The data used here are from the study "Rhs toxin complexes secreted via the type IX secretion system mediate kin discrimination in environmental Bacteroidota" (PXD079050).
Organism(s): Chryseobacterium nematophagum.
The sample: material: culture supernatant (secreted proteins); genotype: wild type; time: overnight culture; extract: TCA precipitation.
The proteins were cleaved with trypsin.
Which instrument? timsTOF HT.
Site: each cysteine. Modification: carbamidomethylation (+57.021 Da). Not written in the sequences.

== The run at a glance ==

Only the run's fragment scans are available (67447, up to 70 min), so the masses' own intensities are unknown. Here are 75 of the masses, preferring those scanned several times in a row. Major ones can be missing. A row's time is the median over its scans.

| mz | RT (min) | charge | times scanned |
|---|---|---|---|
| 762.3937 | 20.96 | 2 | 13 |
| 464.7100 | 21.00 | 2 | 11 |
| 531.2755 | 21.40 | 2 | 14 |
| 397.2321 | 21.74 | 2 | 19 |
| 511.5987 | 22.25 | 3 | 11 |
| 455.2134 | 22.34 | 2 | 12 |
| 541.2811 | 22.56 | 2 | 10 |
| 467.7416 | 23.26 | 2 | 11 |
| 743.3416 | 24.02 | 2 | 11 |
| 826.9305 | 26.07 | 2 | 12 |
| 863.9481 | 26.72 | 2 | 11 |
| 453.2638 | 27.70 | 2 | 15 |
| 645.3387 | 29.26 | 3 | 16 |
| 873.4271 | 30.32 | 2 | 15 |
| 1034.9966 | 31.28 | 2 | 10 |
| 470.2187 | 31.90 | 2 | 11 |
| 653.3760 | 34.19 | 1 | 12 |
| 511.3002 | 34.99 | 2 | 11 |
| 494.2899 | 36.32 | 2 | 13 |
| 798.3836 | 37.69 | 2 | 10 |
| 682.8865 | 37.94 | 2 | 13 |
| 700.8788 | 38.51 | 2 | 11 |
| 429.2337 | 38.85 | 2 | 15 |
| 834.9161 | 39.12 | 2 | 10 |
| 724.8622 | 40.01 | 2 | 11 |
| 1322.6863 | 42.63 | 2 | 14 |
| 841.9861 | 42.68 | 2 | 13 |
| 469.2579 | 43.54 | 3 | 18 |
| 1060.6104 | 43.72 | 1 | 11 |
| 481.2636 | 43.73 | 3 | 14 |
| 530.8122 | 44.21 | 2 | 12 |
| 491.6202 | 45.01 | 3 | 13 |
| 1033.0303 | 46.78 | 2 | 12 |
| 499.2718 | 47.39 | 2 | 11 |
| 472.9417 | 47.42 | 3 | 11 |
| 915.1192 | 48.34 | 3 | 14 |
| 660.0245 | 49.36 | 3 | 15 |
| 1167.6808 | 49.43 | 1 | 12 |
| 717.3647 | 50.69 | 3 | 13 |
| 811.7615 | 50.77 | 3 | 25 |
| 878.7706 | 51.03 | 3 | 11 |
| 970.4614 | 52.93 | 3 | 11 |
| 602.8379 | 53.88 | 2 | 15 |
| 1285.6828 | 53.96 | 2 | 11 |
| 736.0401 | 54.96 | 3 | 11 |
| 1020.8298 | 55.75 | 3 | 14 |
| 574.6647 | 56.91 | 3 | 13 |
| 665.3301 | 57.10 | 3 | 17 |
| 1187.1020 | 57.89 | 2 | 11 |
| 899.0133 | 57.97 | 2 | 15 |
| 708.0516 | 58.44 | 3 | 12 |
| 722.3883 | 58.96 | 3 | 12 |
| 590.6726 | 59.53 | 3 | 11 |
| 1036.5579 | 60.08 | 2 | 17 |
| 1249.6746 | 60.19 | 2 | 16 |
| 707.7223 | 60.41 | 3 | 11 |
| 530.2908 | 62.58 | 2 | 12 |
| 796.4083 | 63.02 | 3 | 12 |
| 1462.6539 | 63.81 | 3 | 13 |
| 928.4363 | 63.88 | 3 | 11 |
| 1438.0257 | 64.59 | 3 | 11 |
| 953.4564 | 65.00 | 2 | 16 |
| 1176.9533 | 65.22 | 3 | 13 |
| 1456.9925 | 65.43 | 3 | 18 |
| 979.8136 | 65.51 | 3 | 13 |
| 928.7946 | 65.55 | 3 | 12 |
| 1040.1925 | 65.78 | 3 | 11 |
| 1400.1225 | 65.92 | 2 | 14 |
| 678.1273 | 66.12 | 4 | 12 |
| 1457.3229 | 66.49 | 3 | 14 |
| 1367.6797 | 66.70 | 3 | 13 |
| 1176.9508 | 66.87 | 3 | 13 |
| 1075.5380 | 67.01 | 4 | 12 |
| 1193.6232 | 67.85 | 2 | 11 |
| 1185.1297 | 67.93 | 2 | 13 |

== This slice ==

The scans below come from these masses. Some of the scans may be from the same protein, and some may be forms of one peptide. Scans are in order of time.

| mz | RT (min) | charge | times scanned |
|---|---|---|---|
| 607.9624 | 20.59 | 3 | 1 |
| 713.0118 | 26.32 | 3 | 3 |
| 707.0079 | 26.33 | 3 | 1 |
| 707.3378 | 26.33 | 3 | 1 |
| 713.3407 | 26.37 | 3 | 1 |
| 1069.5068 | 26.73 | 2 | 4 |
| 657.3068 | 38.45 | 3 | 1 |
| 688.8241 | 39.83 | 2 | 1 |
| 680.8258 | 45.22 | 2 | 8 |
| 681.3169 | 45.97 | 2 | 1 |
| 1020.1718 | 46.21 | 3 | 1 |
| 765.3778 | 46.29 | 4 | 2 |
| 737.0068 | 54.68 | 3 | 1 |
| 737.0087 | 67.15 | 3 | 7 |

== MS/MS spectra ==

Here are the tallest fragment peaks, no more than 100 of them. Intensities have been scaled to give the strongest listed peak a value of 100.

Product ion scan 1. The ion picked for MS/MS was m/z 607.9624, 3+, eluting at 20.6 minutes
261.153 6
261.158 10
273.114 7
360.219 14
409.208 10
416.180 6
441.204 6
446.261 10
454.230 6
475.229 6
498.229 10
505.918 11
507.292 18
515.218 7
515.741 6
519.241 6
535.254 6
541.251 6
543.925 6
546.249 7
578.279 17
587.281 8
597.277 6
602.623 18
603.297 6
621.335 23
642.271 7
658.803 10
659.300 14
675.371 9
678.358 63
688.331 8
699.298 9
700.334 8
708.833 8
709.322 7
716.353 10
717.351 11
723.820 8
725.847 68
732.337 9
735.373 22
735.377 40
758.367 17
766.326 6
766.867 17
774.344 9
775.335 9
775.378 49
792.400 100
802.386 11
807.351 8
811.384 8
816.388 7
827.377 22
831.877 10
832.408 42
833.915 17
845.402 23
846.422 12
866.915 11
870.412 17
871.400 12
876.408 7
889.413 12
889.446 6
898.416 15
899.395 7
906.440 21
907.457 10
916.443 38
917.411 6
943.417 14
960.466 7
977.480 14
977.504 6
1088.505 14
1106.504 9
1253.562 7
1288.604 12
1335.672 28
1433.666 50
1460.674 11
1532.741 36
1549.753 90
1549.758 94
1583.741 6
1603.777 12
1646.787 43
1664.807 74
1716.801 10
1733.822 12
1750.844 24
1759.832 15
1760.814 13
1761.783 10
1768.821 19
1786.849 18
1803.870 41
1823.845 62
Suggested sequence: ASNVDKTEANGGGNFVNK
How sure: firm, 99%
Fragment annotation: y8 at 792.400 | y15 at 1549.758 | y14 2+ at 725.847 | y6 at 678.358 | y14-NH3 at 1433.666 | y15 2+ at 775.378 | y16-NH3 at 1646.787 | y16 2+ at 832.408 | y7 at 735.377 | b9 at 916.443 | y15-NH3 at 1532.741 | y13 at 1335.672 | y17 at 1750.844 | b8 at 845.402 | y5 at 621.335 | b8-H2O at 827.377 | y9 at 906.440 | y4 at 507.292 | y15-NH3 2+ at 766.867 | b9-H2O at 898.416 | y10 at 977.480 | y11-H2O at 1088.505 | y3 at 360.219 | y9-NH3 at 889.413 | y17-NH3 at 1733.822 | y17-H2O 2+ at 866.915 | y14-NH3 2+ at 717.351 | y2 at 261.158 | b7 at 716.353 | y11 at 1106.504 | y10-NH3 at 960.466 | b9-NH3 at 899.395 | b10 2+ at 515.741 | internal-NFVN at 475.229 | b11-H2O 2+ at 535.254 | internal-SNVD at 416.180

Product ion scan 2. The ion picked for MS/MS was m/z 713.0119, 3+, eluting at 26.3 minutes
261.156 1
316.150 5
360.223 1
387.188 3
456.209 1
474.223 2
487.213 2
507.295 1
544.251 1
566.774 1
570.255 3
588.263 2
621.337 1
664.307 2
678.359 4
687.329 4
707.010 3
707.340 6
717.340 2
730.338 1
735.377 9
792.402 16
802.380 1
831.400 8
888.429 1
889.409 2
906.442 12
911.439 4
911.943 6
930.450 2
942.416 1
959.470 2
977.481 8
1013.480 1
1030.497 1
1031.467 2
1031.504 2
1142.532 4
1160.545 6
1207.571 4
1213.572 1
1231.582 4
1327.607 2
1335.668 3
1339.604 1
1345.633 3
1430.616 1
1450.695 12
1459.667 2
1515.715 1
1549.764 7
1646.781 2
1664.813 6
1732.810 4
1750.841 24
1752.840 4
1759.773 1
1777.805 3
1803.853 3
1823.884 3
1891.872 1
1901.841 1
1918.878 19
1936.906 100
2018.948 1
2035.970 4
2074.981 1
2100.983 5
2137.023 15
Against scan 1, this peptide measures about 315.15 Da heavier. The peaks in common include that scan's y6, y7, y8, y9, y10, y13, y15 and y17. Shifted by that mass: scan 1's b7 to 1031.504 (b10 here), b8 to 1160.545 (b11 here), b9 to 1231.582 (b12 here).
Suggested sequence: TVDASNVDKTEANGGGNFVNK
How sure: firm, 99%
Fragment annotation: y19 at 1936.906 | y17 at 1750.841 | y19-H2O at 1918.878 | y8 at 792.402 | precursor at 2137.023 | y9 at 906.442 | y14 at 1450.695 | y7 at 735.377 | y10 at 977.481 | y15 at 1549.764 | precursor-NH3 3+ at 707.340 | y18 2+ isotope at 911.943 | b11 at 1160.545 | b3 at 316.150 | b12 at 1231.582 | y18 2+ at 911.439 | y6 at 678.359 | y12 at 1207.571 | y20 at 2035.970 | b7 at 687.329 | b11-H2O at 1142.532 | b6-H2O at 570.255 | b4 at 387.188 | y13 at 1335.668 | b18 at 1777.805 | y18-H2O at 1803.853 | precursor-H2O 3+ at 707.010 | b13 at 1345.633 | y16-NH3 at 1646.781 | b5 at 474.223 | b18 2+ at 889.409 | y14-NH3 2+ at 717.340 | b10 at 1031.504 | b13-H2O at 1327.607 | b15 at 1459.667 | b9 at 930.450 | b6 at 588.263 | b13-H2O 2+ at 664.307 | b15 2+ at 730.338 | y2 at 261.156 | y20-NH3 at 2018.948 | b12-H2O at 1213.572 | b5-H2O at 456.209 | y5 at 621.337 | y3 at 360.223 | y4 at 507.295

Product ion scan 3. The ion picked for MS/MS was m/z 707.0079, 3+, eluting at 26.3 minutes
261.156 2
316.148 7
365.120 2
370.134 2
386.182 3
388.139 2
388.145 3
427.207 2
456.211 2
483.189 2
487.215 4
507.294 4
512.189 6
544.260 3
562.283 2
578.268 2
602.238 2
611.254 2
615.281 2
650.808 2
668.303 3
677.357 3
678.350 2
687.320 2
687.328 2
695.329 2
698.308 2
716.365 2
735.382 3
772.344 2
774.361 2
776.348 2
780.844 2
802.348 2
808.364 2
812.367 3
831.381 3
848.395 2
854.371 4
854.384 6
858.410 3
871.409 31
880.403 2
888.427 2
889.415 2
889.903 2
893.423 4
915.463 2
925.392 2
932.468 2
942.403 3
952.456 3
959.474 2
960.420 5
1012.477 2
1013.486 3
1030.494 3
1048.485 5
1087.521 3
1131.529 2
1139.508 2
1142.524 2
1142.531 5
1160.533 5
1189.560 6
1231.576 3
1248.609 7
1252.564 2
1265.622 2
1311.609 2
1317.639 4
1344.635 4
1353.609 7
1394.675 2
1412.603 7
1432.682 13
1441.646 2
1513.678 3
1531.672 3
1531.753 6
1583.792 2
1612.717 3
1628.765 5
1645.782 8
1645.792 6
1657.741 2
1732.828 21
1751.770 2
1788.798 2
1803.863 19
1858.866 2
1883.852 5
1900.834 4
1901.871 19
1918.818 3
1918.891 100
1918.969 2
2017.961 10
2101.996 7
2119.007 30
Suggested sequence: unassigned

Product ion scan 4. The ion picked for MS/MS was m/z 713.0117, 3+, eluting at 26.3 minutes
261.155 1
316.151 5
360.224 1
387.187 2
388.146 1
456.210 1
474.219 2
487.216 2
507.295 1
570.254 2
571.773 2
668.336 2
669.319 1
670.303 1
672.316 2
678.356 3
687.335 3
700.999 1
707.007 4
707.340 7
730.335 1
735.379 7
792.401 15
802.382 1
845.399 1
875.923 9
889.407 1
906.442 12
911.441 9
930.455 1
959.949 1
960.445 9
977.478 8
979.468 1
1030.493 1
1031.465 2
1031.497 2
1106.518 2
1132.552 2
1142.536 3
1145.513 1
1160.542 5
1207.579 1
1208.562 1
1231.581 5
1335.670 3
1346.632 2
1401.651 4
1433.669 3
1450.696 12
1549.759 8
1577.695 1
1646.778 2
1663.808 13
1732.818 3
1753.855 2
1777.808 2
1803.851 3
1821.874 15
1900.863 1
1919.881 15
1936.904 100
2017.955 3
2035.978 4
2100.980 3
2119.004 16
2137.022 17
The same precursor as scan 2 and at about the same time. Shared peaks include that scan's y10, y12, y13, y14, y15, y18 2+, y19 and y20.
Suggested sequence: TVDASNVDKTEANGGGNFVNK
How sure: firm, 99%
Fragment annotation: y19 at 1936.904 | precursor at 2137.022 | y18 at 1821.874 | y19-NH3 at 1919.881 | y8 at 792.401 | y16 at 1663.808 | y9 at 906.442 | y14 at 1450.696 | y18 2+ at 911.441 | y10-NH3 at 960.445 | y17 2+ at 875.923 | y10 at 977.478 | y15 at 1549.759 | precursor-NH3 3+ at 707.340 | y7 at 735.379 | b12 at 1231.581 | b11 at 1160.542 | b3 at 316.151 | precursor-H2O 3+ at 707.007 | y20 at 2035.978 | y17-H2O at 1732.818 | y13 at 1335.670 | b7 at 687.335 | y6 at 678.356 | b11-H2O at 1142.536 | y14-NH3 at 1433.669 | y20-H2O at 2017.955 | y18-H2O at 1803.851 | y11 at 1106.518 | b4 at 387.187 | y13 2+ at 668.336 | b18 at 1777.808 | b10 at 1031.497 | a11 at 1132.552 | b6-H2O at 570.254 | y16-NH3 at 1646.778 | b5 at 474.219 | b11-H2O 2+ at 571.773 | b7-NH3 at 670.303 | b7-H2O at 669.319 | y19-H2O 2+ at 959.949 | b18 2+ at 889.407 | y12 at 1207.579 | b9 at 930.455 | y3 at 360.224 | b5-H2O at 456.210 | y4 at 507.295 | internal-DASN at 388.146 | y2 at 261.155 | b15 2+ at 730.335

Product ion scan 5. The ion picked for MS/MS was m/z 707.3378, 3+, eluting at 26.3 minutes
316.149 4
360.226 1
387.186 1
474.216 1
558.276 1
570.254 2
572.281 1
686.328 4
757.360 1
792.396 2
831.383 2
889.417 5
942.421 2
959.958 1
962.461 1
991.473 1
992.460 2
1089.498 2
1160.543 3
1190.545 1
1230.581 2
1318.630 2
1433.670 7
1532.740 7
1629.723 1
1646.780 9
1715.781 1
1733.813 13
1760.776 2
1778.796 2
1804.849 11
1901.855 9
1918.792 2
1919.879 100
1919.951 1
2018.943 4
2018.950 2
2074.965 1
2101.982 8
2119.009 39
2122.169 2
Relative to scan 4, this peptide measures about 17.02 Da lighter. The peaks in common include that scan's b3, b4, b5, b11, y3 and y8. Shifted by that mass: that scan's b18 to 1760.776, y9 to 889.417, y11 to 1089.498, y12 to 1190.545, y13 to 1318.630.
Suggested sequence: TVDASNVDKTEAN(-17.03)GGGNFVNK
How sure: tentative, 55%
Next best: TVDASNVDKTEANGGGN(-17.03)FVNK [speculative, 15%]
Same sequence; the site is what is uncertain.
Fragment annotation, taking the likeliest candidate: y19 at 1919.879 | y17 at 1733.813 | y18 at 1804.849 | y19-H2O at 1901.855 | y16 at 1646.780 | y14 at 1433.670 | y15 at 1532.740 | y9 at 889.417 | b3 at 316.149 | y20 at 2018.943 | b11 at 1160.543 | b18 at 1760.776 | y13 at 1318.630 | y8 at 792.396 | y11 at 1089.498 | b6-H2O at 570.254 | b4 at 387.186 | y12 at 1190.545 | b5 at 474.216 | y3 at 360.226

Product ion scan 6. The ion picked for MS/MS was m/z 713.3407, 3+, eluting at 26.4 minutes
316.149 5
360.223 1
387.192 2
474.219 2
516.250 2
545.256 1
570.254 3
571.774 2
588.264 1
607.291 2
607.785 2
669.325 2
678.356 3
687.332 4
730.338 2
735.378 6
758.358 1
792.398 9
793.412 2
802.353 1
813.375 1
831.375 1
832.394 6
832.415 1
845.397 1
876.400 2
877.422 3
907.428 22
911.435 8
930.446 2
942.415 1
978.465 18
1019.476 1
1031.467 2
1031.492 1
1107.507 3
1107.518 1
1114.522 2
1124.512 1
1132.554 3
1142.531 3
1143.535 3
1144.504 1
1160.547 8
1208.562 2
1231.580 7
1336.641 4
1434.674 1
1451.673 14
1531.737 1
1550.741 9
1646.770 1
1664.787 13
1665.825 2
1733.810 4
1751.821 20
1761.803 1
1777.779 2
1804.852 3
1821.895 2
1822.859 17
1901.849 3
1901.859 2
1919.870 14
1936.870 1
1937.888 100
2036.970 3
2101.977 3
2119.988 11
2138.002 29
Against scan 2, the neutral mass is about 0.99 Da heavier. Recurring here: that scan's b9, b10, b11, b12, y3, y6, y7 and y8. Moved by the same mass: that scan's y9 to 907.428, y10 to 978.465, y12 to 1208.562, y13 to 1336.641, y14 to 1451.673.
Suggested sequence: TVDASNVDKTEAN(+0.98)GGGNFVNK
How sure: firm, 99%
Fragment annotation: y19 at 1937.888 | precursor at 2138.002 | y9 at 907.428 | y17 at 1751.821 | y10 at 978.465 | y18 at 1822.859 | y14 at 1451.673 | y19-H2O at 1919.870 | y16 at 1664.787 | y8 at 792.398 | y15 at 1550.741 | b11 at 1160.547 | b12 at 1231.580 | y7 at 735.378 | b3 at 316.149 | y13 at 1336.641 | b7 at 687.332 | y17-H2O at 1733.810 | b11-H2O isotope at 1143.535 | y6 at 678.356 | y20 at 2036.970 | b11-H2O at 1142.531 | b6-H2O at 570.254 | y18-H2O at 1804.852 | y11 at 1107.507 | a11 at 1132.554 | b7-H2O at 669.325 | y17 2+ at 876.400 | y12 at 1208.562 | b9 at 930.446 | b4 at 387.192 | b5 at 474.219 | b12-NH3 2+ at 607.785 | b11-H2O 2+ at 571.774 | b12-H2O 2+ at 607.291 | b10 2+ at 516.250 | y11-H2O 2+ at 545.256 | b8 at 802.353 | b10 at 1031.492 | y16-H2O at 1646.770 | y3 at 360.223 | b6 at 588.264

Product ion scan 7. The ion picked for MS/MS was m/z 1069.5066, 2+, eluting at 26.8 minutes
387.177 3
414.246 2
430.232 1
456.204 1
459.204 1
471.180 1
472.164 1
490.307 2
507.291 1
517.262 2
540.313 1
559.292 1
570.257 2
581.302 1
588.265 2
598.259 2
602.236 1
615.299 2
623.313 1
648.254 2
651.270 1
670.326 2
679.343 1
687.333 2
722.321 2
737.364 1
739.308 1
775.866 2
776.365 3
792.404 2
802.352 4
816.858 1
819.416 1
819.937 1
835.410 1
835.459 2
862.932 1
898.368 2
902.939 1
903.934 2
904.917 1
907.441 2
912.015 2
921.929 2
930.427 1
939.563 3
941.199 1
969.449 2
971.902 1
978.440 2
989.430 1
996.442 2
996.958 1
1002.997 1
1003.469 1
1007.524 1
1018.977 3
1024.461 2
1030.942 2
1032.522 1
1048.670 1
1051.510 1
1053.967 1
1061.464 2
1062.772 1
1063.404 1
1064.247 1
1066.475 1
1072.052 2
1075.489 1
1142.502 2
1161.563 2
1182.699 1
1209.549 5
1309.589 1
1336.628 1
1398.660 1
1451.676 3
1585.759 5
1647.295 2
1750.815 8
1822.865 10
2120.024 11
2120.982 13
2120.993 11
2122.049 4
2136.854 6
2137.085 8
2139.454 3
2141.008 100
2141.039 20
Same neutral mass as scan 6, at another charge and at about the same time. Shared peaks include that scan's b6, b7, b8, y8, y9, y13, y14 and y18.
Suggested sequence: TVDASNVDKTEAN(+0.98)GGGNFVNK
How sure: fair, 65%
Next best: TVDASNVDKTEANGGGN(+0.98)FVNK [speculative, 15%]
Same sequence; the site is what is uncertain.
Fragment annotation, taking the likeliest candidate: y18 at 1822.865 | b8 at 802.352 | y14 at 1451.676 | y20 2+ at 1018.977 | y15 2+ isotope at 776.365 | y8 at 792.404 | b6-H2O at 570.257 | b7 at 687.333 | b15-NH3 2+ at 722.321 | b6 at 588.265 | b20 2+ at 996.442 | y19 2+ at 969.449 | y9 at 907.441 | y15 2+ at 775.866 | y13 at 1336.628 | y4 at 507.291 | b5-H2O at 456.204 | b19-H2O 2+ at 930.427 | y18-H2O 2+ at 902.939

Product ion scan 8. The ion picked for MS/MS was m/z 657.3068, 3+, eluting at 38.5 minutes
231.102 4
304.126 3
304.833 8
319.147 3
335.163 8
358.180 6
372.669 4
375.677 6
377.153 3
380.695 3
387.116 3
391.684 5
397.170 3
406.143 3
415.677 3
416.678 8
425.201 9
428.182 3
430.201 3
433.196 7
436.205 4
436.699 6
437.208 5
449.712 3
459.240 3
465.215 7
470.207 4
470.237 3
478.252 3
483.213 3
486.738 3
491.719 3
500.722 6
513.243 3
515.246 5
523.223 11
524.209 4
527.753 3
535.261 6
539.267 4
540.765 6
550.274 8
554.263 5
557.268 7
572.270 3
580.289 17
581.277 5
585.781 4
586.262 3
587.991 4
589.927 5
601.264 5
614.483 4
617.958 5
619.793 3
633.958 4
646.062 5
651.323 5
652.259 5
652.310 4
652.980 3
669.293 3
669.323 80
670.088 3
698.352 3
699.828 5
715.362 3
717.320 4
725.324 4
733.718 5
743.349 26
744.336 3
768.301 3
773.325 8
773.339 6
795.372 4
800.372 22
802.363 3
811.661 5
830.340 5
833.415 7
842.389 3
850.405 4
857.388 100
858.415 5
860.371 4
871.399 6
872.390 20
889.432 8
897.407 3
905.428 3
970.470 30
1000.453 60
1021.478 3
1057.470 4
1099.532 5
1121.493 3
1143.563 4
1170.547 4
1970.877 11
Suggested sequence: AVNHGTYQ(+0.98)QIGMPFYDK
How sure: good, 90%
Fragment annotation: y7 at 857.388 | y5 at 669.323 | b9 at 1000.453 | y8 at 970.470 | b7 at 743.349 | y6 at 800.372 | b8 at 872.390 | b6 at 580.289 | internal-PFYD at 523.223 | y3 at 425.201 | y5 2+ at 335.163 | b10 2+ at 557.268 | b9 2+ at 500.722 | y9-H2O 2+ at 540.765 | b8 2+ at 436.699 | y4-H2O at 554.263 | y5-H2O at 651.323 | y6-H2O 2+ at 391.684 | b13 2+ at 699.828 | b11 2+ at 585.781 | b11 at 1170.547 | b9-H2O 2+ at 491.719 | y4 at 572.270 | b8-NH3 2+ at 428.182

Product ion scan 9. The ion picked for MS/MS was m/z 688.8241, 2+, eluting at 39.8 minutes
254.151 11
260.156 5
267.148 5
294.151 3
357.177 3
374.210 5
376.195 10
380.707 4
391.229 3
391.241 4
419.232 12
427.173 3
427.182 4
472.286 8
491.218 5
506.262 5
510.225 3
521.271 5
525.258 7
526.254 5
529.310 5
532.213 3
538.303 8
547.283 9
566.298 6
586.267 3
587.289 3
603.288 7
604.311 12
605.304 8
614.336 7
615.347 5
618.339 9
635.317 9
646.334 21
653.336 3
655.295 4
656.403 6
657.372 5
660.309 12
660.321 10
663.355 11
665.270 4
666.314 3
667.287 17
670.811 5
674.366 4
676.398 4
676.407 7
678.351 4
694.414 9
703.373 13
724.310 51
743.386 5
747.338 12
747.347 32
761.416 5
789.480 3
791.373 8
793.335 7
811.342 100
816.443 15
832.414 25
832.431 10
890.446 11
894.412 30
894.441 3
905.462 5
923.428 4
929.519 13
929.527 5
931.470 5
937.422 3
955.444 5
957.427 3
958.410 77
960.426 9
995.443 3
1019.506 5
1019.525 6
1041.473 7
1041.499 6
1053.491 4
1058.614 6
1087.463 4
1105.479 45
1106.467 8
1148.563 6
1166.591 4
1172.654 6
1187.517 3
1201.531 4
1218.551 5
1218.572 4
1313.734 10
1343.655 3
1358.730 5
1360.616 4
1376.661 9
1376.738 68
Suggested sequence: GTLFFSGGGMQM(+15.99)K
How sure: good, 95%
Next best: GTLFFSGGGM(+15.99)QMK [speculative, 5%]
Same sequence; the site is what is uncertain.
Fragment annotation, taking the likeliest candidate: y8 at 811.342 | y9 at 958.410 | y7 at 724.310 | y10 at 1105.479 | y8-CH4SO at 747.347 | y9-CH4SO at 894.412 | y6 at 667.287 | b4 at 419.232 | y12 2+ at 660.309 | b3-H2O at 254.151 | b6-H2O at 635.317 | a5 at 538.303 | y6-CH4SO at 603.288 | y8-H2O at 793.335 | b5 at 566.298 | b10 at 955.444 | y11-NH3 at 1201.531 | y10-H2O at 1087.463 | y11 at 1218.572 | b10-H2O at 937.422 | y2 at 294.151 | b6 at 653.336
Probable co-eluting peptide: NIESVEVIDGSGR [z=2] - b3 at 357.177 | y4 at 376.195 | y5 at 491.218 | y7 at 703.373 | y8 at 832.414

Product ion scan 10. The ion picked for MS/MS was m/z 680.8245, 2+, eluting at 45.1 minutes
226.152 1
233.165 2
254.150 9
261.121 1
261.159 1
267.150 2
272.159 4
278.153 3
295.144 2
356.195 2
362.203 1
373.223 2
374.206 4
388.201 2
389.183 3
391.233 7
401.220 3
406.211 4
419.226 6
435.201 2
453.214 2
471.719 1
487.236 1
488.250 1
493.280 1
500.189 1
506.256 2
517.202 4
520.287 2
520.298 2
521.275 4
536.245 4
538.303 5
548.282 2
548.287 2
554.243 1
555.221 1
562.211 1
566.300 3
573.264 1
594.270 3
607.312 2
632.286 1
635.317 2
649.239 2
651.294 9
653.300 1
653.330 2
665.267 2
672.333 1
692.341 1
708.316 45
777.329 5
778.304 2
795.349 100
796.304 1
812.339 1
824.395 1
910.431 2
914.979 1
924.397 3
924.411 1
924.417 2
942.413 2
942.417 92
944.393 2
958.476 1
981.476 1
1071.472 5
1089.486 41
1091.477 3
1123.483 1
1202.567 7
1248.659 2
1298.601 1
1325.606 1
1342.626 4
Against scan 9, this peptide measures about 16.00 Da lighter. Shared peaks include that scan's b4, b5 and b6. Shifted by that mass: that scan's y2 to 278.153, y6 to 651.294, y7 to 708.316, y8 to 795.349, y9 to 942.417.
Suggested sequence: GTLFFSGGGMQMK
How sure: firm, 99%
Fragment annotation: y8 at 795.349 | y9 at 942.417 | y7 at 708.316 | y10 at 1089.486 | b3-H2O at 254.150 | y6 at 651.294 | y11 at 1202.567 | a4 at 391.233 | b4 at 419.226 | a5 at 538.303 | y10-H2O at 1071.472 | b3 at 272.159 | y3 at 406.211 | y10-H2O 2+ at 536.245 | b5 at 566.300 | y3-NH3 at 389.183 | y5 at 594.270 | b4-H2O at 401.220 | y2 at 278.153 | y3-H2O at 388.201 | internal-FF at 295.144 | b6 at 653.330 | b6-H2O at 635.317 | b5-H2O at 548.287 | internal-LF-CO at 233.165 | internal-FF-CO at 267.150 | y9-H2O at 924.411 | b7-H2O at 692.341 | internal-LF at 261.159 | b9 at 824.395

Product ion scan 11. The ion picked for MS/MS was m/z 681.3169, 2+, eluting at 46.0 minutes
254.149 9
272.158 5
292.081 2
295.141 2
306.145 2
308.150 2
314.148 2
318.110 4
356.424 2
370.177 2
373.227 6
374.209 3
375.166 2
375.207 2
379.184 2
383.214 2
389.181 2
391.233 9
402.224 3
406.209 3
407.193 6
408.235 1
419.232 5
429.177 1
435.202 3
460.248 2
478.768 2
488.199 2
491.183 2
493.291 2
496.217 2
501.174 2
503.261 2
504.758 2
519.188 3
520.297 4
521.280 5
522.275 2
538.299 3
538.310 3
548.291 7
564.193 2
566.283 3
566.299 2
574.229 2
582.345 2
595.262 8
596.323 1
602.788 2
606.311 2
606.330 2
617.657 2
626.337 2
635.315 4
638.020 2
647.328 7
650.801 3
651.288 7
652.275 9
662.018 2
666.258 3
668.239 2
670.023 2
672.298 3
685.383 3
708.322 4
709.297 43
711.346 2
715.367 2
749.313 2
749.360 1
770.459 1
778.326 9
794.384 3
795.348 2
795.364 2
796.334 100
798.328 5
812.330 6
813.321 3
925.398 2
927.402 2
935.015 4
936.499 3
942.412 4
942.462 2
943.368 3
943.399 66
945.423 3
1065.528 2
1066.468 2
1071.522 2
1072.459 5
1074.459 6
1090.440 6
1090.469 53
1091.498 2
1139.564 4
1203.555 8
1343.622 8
Compared with scan 10, this peptide measures about 0.98 Da heavier. Recurring here: scan 10's b3, b4 and b5. Moved by the same mass: that scan's y3 to 407.193, y5 to 595.262, y6 to 652.275, y7 to 709.297, y8 to 796.334.
Suggested sequence: GTLFFSGGGMQ(+0.98)MK
How sure: good, 95%
Fragment annotation: y8 at 796.334 | y9 at 943.399 | y10 at 1090.469 | y7 at 709.297 | y6 at 652.275 | a4 at 391.233 | b3-H2O at 254.149 | y8-H2O at 778.326 | y11 at 1203.555 | y5 at 595.262 | b5-H2O at 548.291 | y3 at 407.193 | b4 at 419.232 | b3 at 272.158 | y10-H2O at 1072.459 | b6-H2O at 635.315 | internal-GMQ(+0.98) at 318.110 | precursor-H2O 2+ at 672.298 | a5 at 538.299 | internal-FF at 295.141 | b5 at 566.299 | y9-H2O at 925.398 | b11-H2O at 1066.468 | b8-H2O at 749.360

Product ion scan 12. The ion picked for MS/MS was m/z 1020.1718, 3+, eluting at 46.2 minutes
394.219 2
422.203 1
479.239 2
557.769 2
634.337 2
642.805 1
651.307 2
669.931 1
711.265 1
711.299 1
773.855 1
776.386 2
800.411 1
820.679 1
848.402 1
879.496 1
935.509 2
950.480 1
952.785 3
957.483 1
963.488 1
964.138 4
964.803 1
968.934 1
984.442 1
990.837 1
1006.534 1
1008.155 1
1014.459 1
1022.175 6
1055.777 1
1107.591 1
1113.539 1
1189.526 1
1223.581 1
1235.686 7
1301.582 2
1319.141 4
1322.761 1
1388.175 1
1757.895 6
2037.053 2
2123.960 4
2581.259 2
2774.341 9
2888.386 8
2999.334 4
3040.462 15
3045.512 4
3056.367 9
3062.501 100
Suggested sequence: AVNHGTYQ(+0.98)QIGMPFYDKTASTLSTELGK
How sure: tentative, 45%
Next best: AVNHGTYQQ(+0.98)IGMPFYDKTASTLSTELGK [tentative, 40%]
Same sequence; the site is what is uncertain.
Fragment annotation, taking the likeliest candidate: y25 at 2774.341 | y26 at 2888.386 | y12 at 1235.686 | y16 at 1757.895 | b19 at 2123.960 | y24 2+ at 1319.141 | b12 2+ at 651.307 | y9 at 935.509 | b12 at 1301.582 | y6 at 634.337 | b5 at 479.239 | b10 at 1113.539 | y11 at 1107.591 | y10 at 1006.534

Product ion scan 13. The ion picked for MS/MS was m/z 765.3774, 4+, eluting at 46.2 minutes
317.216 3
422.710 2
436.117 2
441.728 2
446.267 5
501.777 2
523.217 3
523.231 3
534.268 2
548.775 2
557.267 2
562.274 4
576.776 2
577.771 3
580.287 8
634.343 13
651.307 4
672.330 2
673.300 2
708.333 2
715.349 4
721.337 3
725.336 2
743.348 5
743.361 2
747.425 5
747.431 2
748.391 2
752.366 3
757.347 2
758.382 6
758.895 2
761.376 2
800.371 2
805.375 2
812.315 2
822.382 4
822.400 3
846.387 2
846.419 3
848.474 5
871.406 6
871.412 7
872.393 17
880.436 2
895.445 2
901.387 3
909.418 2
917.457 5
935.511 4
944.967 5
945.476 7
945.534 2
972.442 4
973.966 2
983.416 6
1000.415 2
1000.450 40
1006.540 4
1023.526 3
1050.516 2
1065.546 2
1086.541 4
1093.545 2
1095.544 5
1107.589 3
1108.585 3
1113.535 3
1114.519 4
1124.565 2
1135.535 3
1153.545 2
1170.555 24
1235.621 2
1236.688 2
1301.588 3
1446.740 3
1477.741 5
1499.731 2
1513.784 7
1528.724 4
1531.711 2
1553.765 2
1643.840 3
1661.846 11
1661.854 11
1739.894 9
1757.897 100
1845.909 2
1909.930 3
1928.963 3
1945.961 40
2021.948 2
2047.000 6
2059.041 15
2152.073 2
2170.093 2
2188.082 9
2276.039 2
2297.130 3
Compared with scan 8, this peptide measures about 1088.58 Da heavier. Recurring here: that scan's b6, b7, b8, b9, b10 2+ and b11. Moved by the same mass: that scan's y3 to 1513.784 (y14 here), y5 to 1757.897 (y16 here), y7 to 1945.961 (y18 here), y8 to 2059.041 (y19 here).
Suggested sequence: AVNHGTYQ(+0.98)QIGMPFYDKTASTLSTELGK
How sure: tentative, 55%
Next best: AVNHGTYQQ(+0.98)IGMPFYDKTASTLSTELGK [tentative, 40%]
Same sequence; the site is what is uncertain.
Fragment annotation, taking the likeliest candidate: y16 at 1757.897 | y18 at 1945.961 | b9 at 1000.450 | b11 at 1170.555 | b8 at 872.393 | y19 at 2059.041 | y6 at 634.343 | y16-H2O at 1739.894 | b6 at 580.287 | y17 2+ isotope at 945.476 | y14 at 1513.784 | b9-NH3 at 983.416 | b7 at 743.348 | y4 at 446.267 | y7 at 747.425 | y17 2+ at 944.967 | y8 at 848.474 | y9 at 935.511 | b12 2+ at 651.307 | b6-H2O at 562.274 | y10 at 1006.540 | a7 at 715.349 | b10 at 1113.535 | internal-PFYD at 523.217 | y3 at 317.216 | b12 at 1301.588 | y11 isotope at 1108.585 | internal-PFYDKT at 752.366 | y11 at 1107.589 | y15-NH3 at 1643.840 | y20-NH3 at 2170.093 | b7-H2O at 725.336 | b11-NH3 at 1153.545 | y14-H2O 2+ at 748.391 | b15-NH3 2+ at 846.387 | b10 2+ at 557.267 | b11-H2O 2+ at 576.776

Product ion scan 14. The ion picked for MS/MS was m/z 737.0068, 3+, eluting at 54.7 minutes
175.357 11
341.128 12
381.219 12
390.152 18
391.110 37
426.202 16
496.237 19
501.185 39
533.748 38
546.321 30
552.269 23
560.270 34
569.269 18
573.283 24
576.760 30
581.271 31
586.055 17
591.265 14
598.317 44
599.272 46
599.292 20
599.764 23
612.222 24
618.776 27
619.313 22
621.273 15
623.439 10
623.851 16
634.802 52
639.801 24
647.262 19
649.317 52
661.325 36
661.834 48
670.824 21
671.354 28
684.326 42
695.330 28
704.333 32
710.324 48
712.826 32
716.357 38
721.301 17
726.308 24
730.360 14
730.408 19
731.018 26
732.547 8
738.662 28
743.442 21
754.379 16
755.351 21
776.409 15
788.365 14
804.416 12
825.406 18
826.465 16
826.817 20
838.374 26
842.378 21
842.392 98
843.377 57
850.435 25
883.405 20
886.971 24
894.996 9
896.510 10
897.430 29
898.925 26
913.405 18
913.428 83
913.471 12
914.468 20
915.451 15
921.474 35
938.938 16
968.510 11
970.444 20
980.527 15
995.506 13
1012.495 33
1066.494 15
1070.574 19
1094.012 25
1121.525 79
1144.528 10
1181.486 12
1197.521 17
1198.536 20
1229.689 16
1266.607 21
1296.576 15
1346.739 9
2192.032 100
Suggested sequence: GTGTVENHGNVMVAGTSTDSFK
How sure: good, 90%
Fragment annotation: y8 at 842.392 | y9 at 913.428 | b12 2+ at 599.272 | y6 at 684.326 | b11 2+ at 533.748 | y10 at 1012.495 | b15 2+ at 712.826 | b15-NH3 2+ at 704.333 | precursor-H2O 3+ at 731.018 | b13-H2O 2+ at 639.801 | y4 at 496.237 | b12 at 1197.521 | b11 at 1066.494 | b13 at 1296.576 | y3 at 381.219

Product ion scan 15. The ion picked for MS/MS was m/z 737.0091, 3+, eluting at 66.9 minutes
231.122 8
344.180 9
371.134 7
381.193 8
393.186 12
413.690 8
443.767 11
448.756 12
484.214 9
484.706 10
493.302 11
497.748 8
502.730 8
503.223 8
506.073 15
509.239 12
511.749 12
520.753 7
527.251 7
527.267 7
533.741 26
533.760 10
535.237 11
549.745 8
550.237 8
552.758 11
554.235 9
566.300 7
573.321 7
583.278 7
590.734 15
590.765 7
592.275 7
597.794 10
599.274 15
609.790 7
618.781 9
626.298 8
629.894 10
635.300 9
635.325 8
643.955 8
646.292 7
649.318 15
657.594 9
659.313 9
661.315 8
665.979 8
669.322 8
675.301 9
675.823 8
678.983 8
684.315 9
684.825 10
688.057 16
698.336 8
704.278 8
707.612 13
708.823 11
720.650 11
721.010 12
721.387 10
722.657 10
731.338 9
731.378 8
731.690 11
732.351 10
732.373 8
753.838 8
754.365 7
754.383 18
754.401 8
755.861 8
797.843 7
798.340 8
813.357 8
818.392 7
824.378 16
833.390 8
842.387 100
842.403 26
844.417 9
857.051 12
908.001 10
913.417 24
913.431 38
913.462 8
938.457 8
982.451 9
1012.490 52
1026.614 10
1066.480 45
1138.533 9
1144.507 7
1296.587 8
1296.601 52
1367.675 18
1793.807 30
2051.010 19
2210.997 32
The same precursor as scan 14, but 12 min later. The peaks in common include scan 14's b11, b11 2+, b12 2+, b13, y6, y8, y9 and y10.
Suggested sequence: GTGTVENHGNVMVAGTSTDSFK
How sure: good, 90%
Fragment annotation: y8 at 842.387 | b13 at 1296.601 | y10 at 1012.490 | b11 at 1066.480 | y9 at 913.431 | y17 at 1793.807 | b11 2+ at 533.741 | y8-H2O at 824.378 | b12 2+ at 599.274 | y7 2+ at 393.186 | b10 2+ at 484.214 | y6 at 684.315 | precursor-NH3 3+ at 731.338 | y14-H2O 2+ at 698.336 | y10-H2O 2+ at 497.748 | b12-NH3 2+ at 590.765 | b6-H2O at 527.251 | b16-H2O 2+ at 754.365

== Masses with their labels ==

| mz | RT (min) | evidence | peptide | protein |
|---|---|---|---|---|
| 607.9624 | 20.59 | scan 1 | ASNVDKTEANGGGNFVNK | T9SS C-terminal target domain-containing protein (A0A3M7LCL1) |
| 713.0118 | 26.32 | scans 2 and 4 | TVDASNVDKTEANGGGNFVNK | T9SS C-terminal target domain-containing protein (A0A3M7LCL1) |
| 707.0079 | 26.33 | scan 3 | not assigned | - |
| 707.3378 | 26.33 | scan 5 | TVDASNVDKTEAN(-17.03)GGGNFVNK (uncertain) | T9SS C-terminal target domain-containing protein (A0A3M7LCL1), if the peptide is right |
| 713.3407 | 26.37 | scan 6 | TVDASNVDKTEAN(+0.98)GGGNFVNK | T9SS C-terminal target domain-containing protein (A0A3M7LCL1) |
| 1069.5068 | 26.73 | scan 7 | TVDASNVDKTEAN(+0.98)GGGNFVNK (uncertain) | T9SS C-terminal target domain-containing protein (A0A3M7LCL1), if the peptide is right |
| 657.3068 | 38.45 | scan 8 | AVNHGTYQ(+0.98)QIGMPFYDK | T9SS C-terminal target domain-containing protein (A0A3M7LCL1) |
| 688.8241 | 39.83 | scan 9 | GTLFFSGGGMQM(+15.99)K (site uncertain) | T9SS C-terminal target domain-containing protein (A0A3M7LCL1) |
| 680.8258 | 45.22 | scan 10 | GTLFFSGGGMQMK | T9SS C-terminal target domain-containing protein (A0A3M7LCL1) |
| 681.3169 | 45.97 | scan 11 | GTLFFSGGGMQ(+0.98)MK | T9SS C-terminal target domain-containing protein (A0A3M7LCL1) |
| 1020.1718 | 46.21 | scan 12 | AVNHGTYQ(+0.98)QIGMPFYDKTASTLSTELGK (site uncertain) | T9SS C-terminal target domain-containing protein (A0A3M7LCL1) |
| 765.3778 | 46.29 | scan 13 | AVNHGTYQ(+0.98)QIGMPFYDKTASTLSTELGK (site uncertain) | T9SS C-terminal target domain-containing protein (A0A3M7LCL1) |
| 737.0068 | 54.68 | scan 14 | GTGTVENHGNVMVAGTSTDSFK | T9SS C-terminal target domain-containing protein (A0A3M7LCL1) |
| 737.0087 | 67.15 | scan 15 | GTGTVENHGNVMVAGTSTDSFK | T9SS C-terminal target domain-containing protein (A0A3M7LCL1) |

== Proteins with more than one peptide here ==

- Scans 1, 2, 4, 6, 8, 9, 10, 11, 12, 13, 14 and 15: 6 peptides of T9SS C-terminal target domain-containing protein (D1632_04700, A0A3M7LCL1). These scans cover residues 37-92 and 138-165 of its 653 residues. Scans 5 and 7 may belong here too.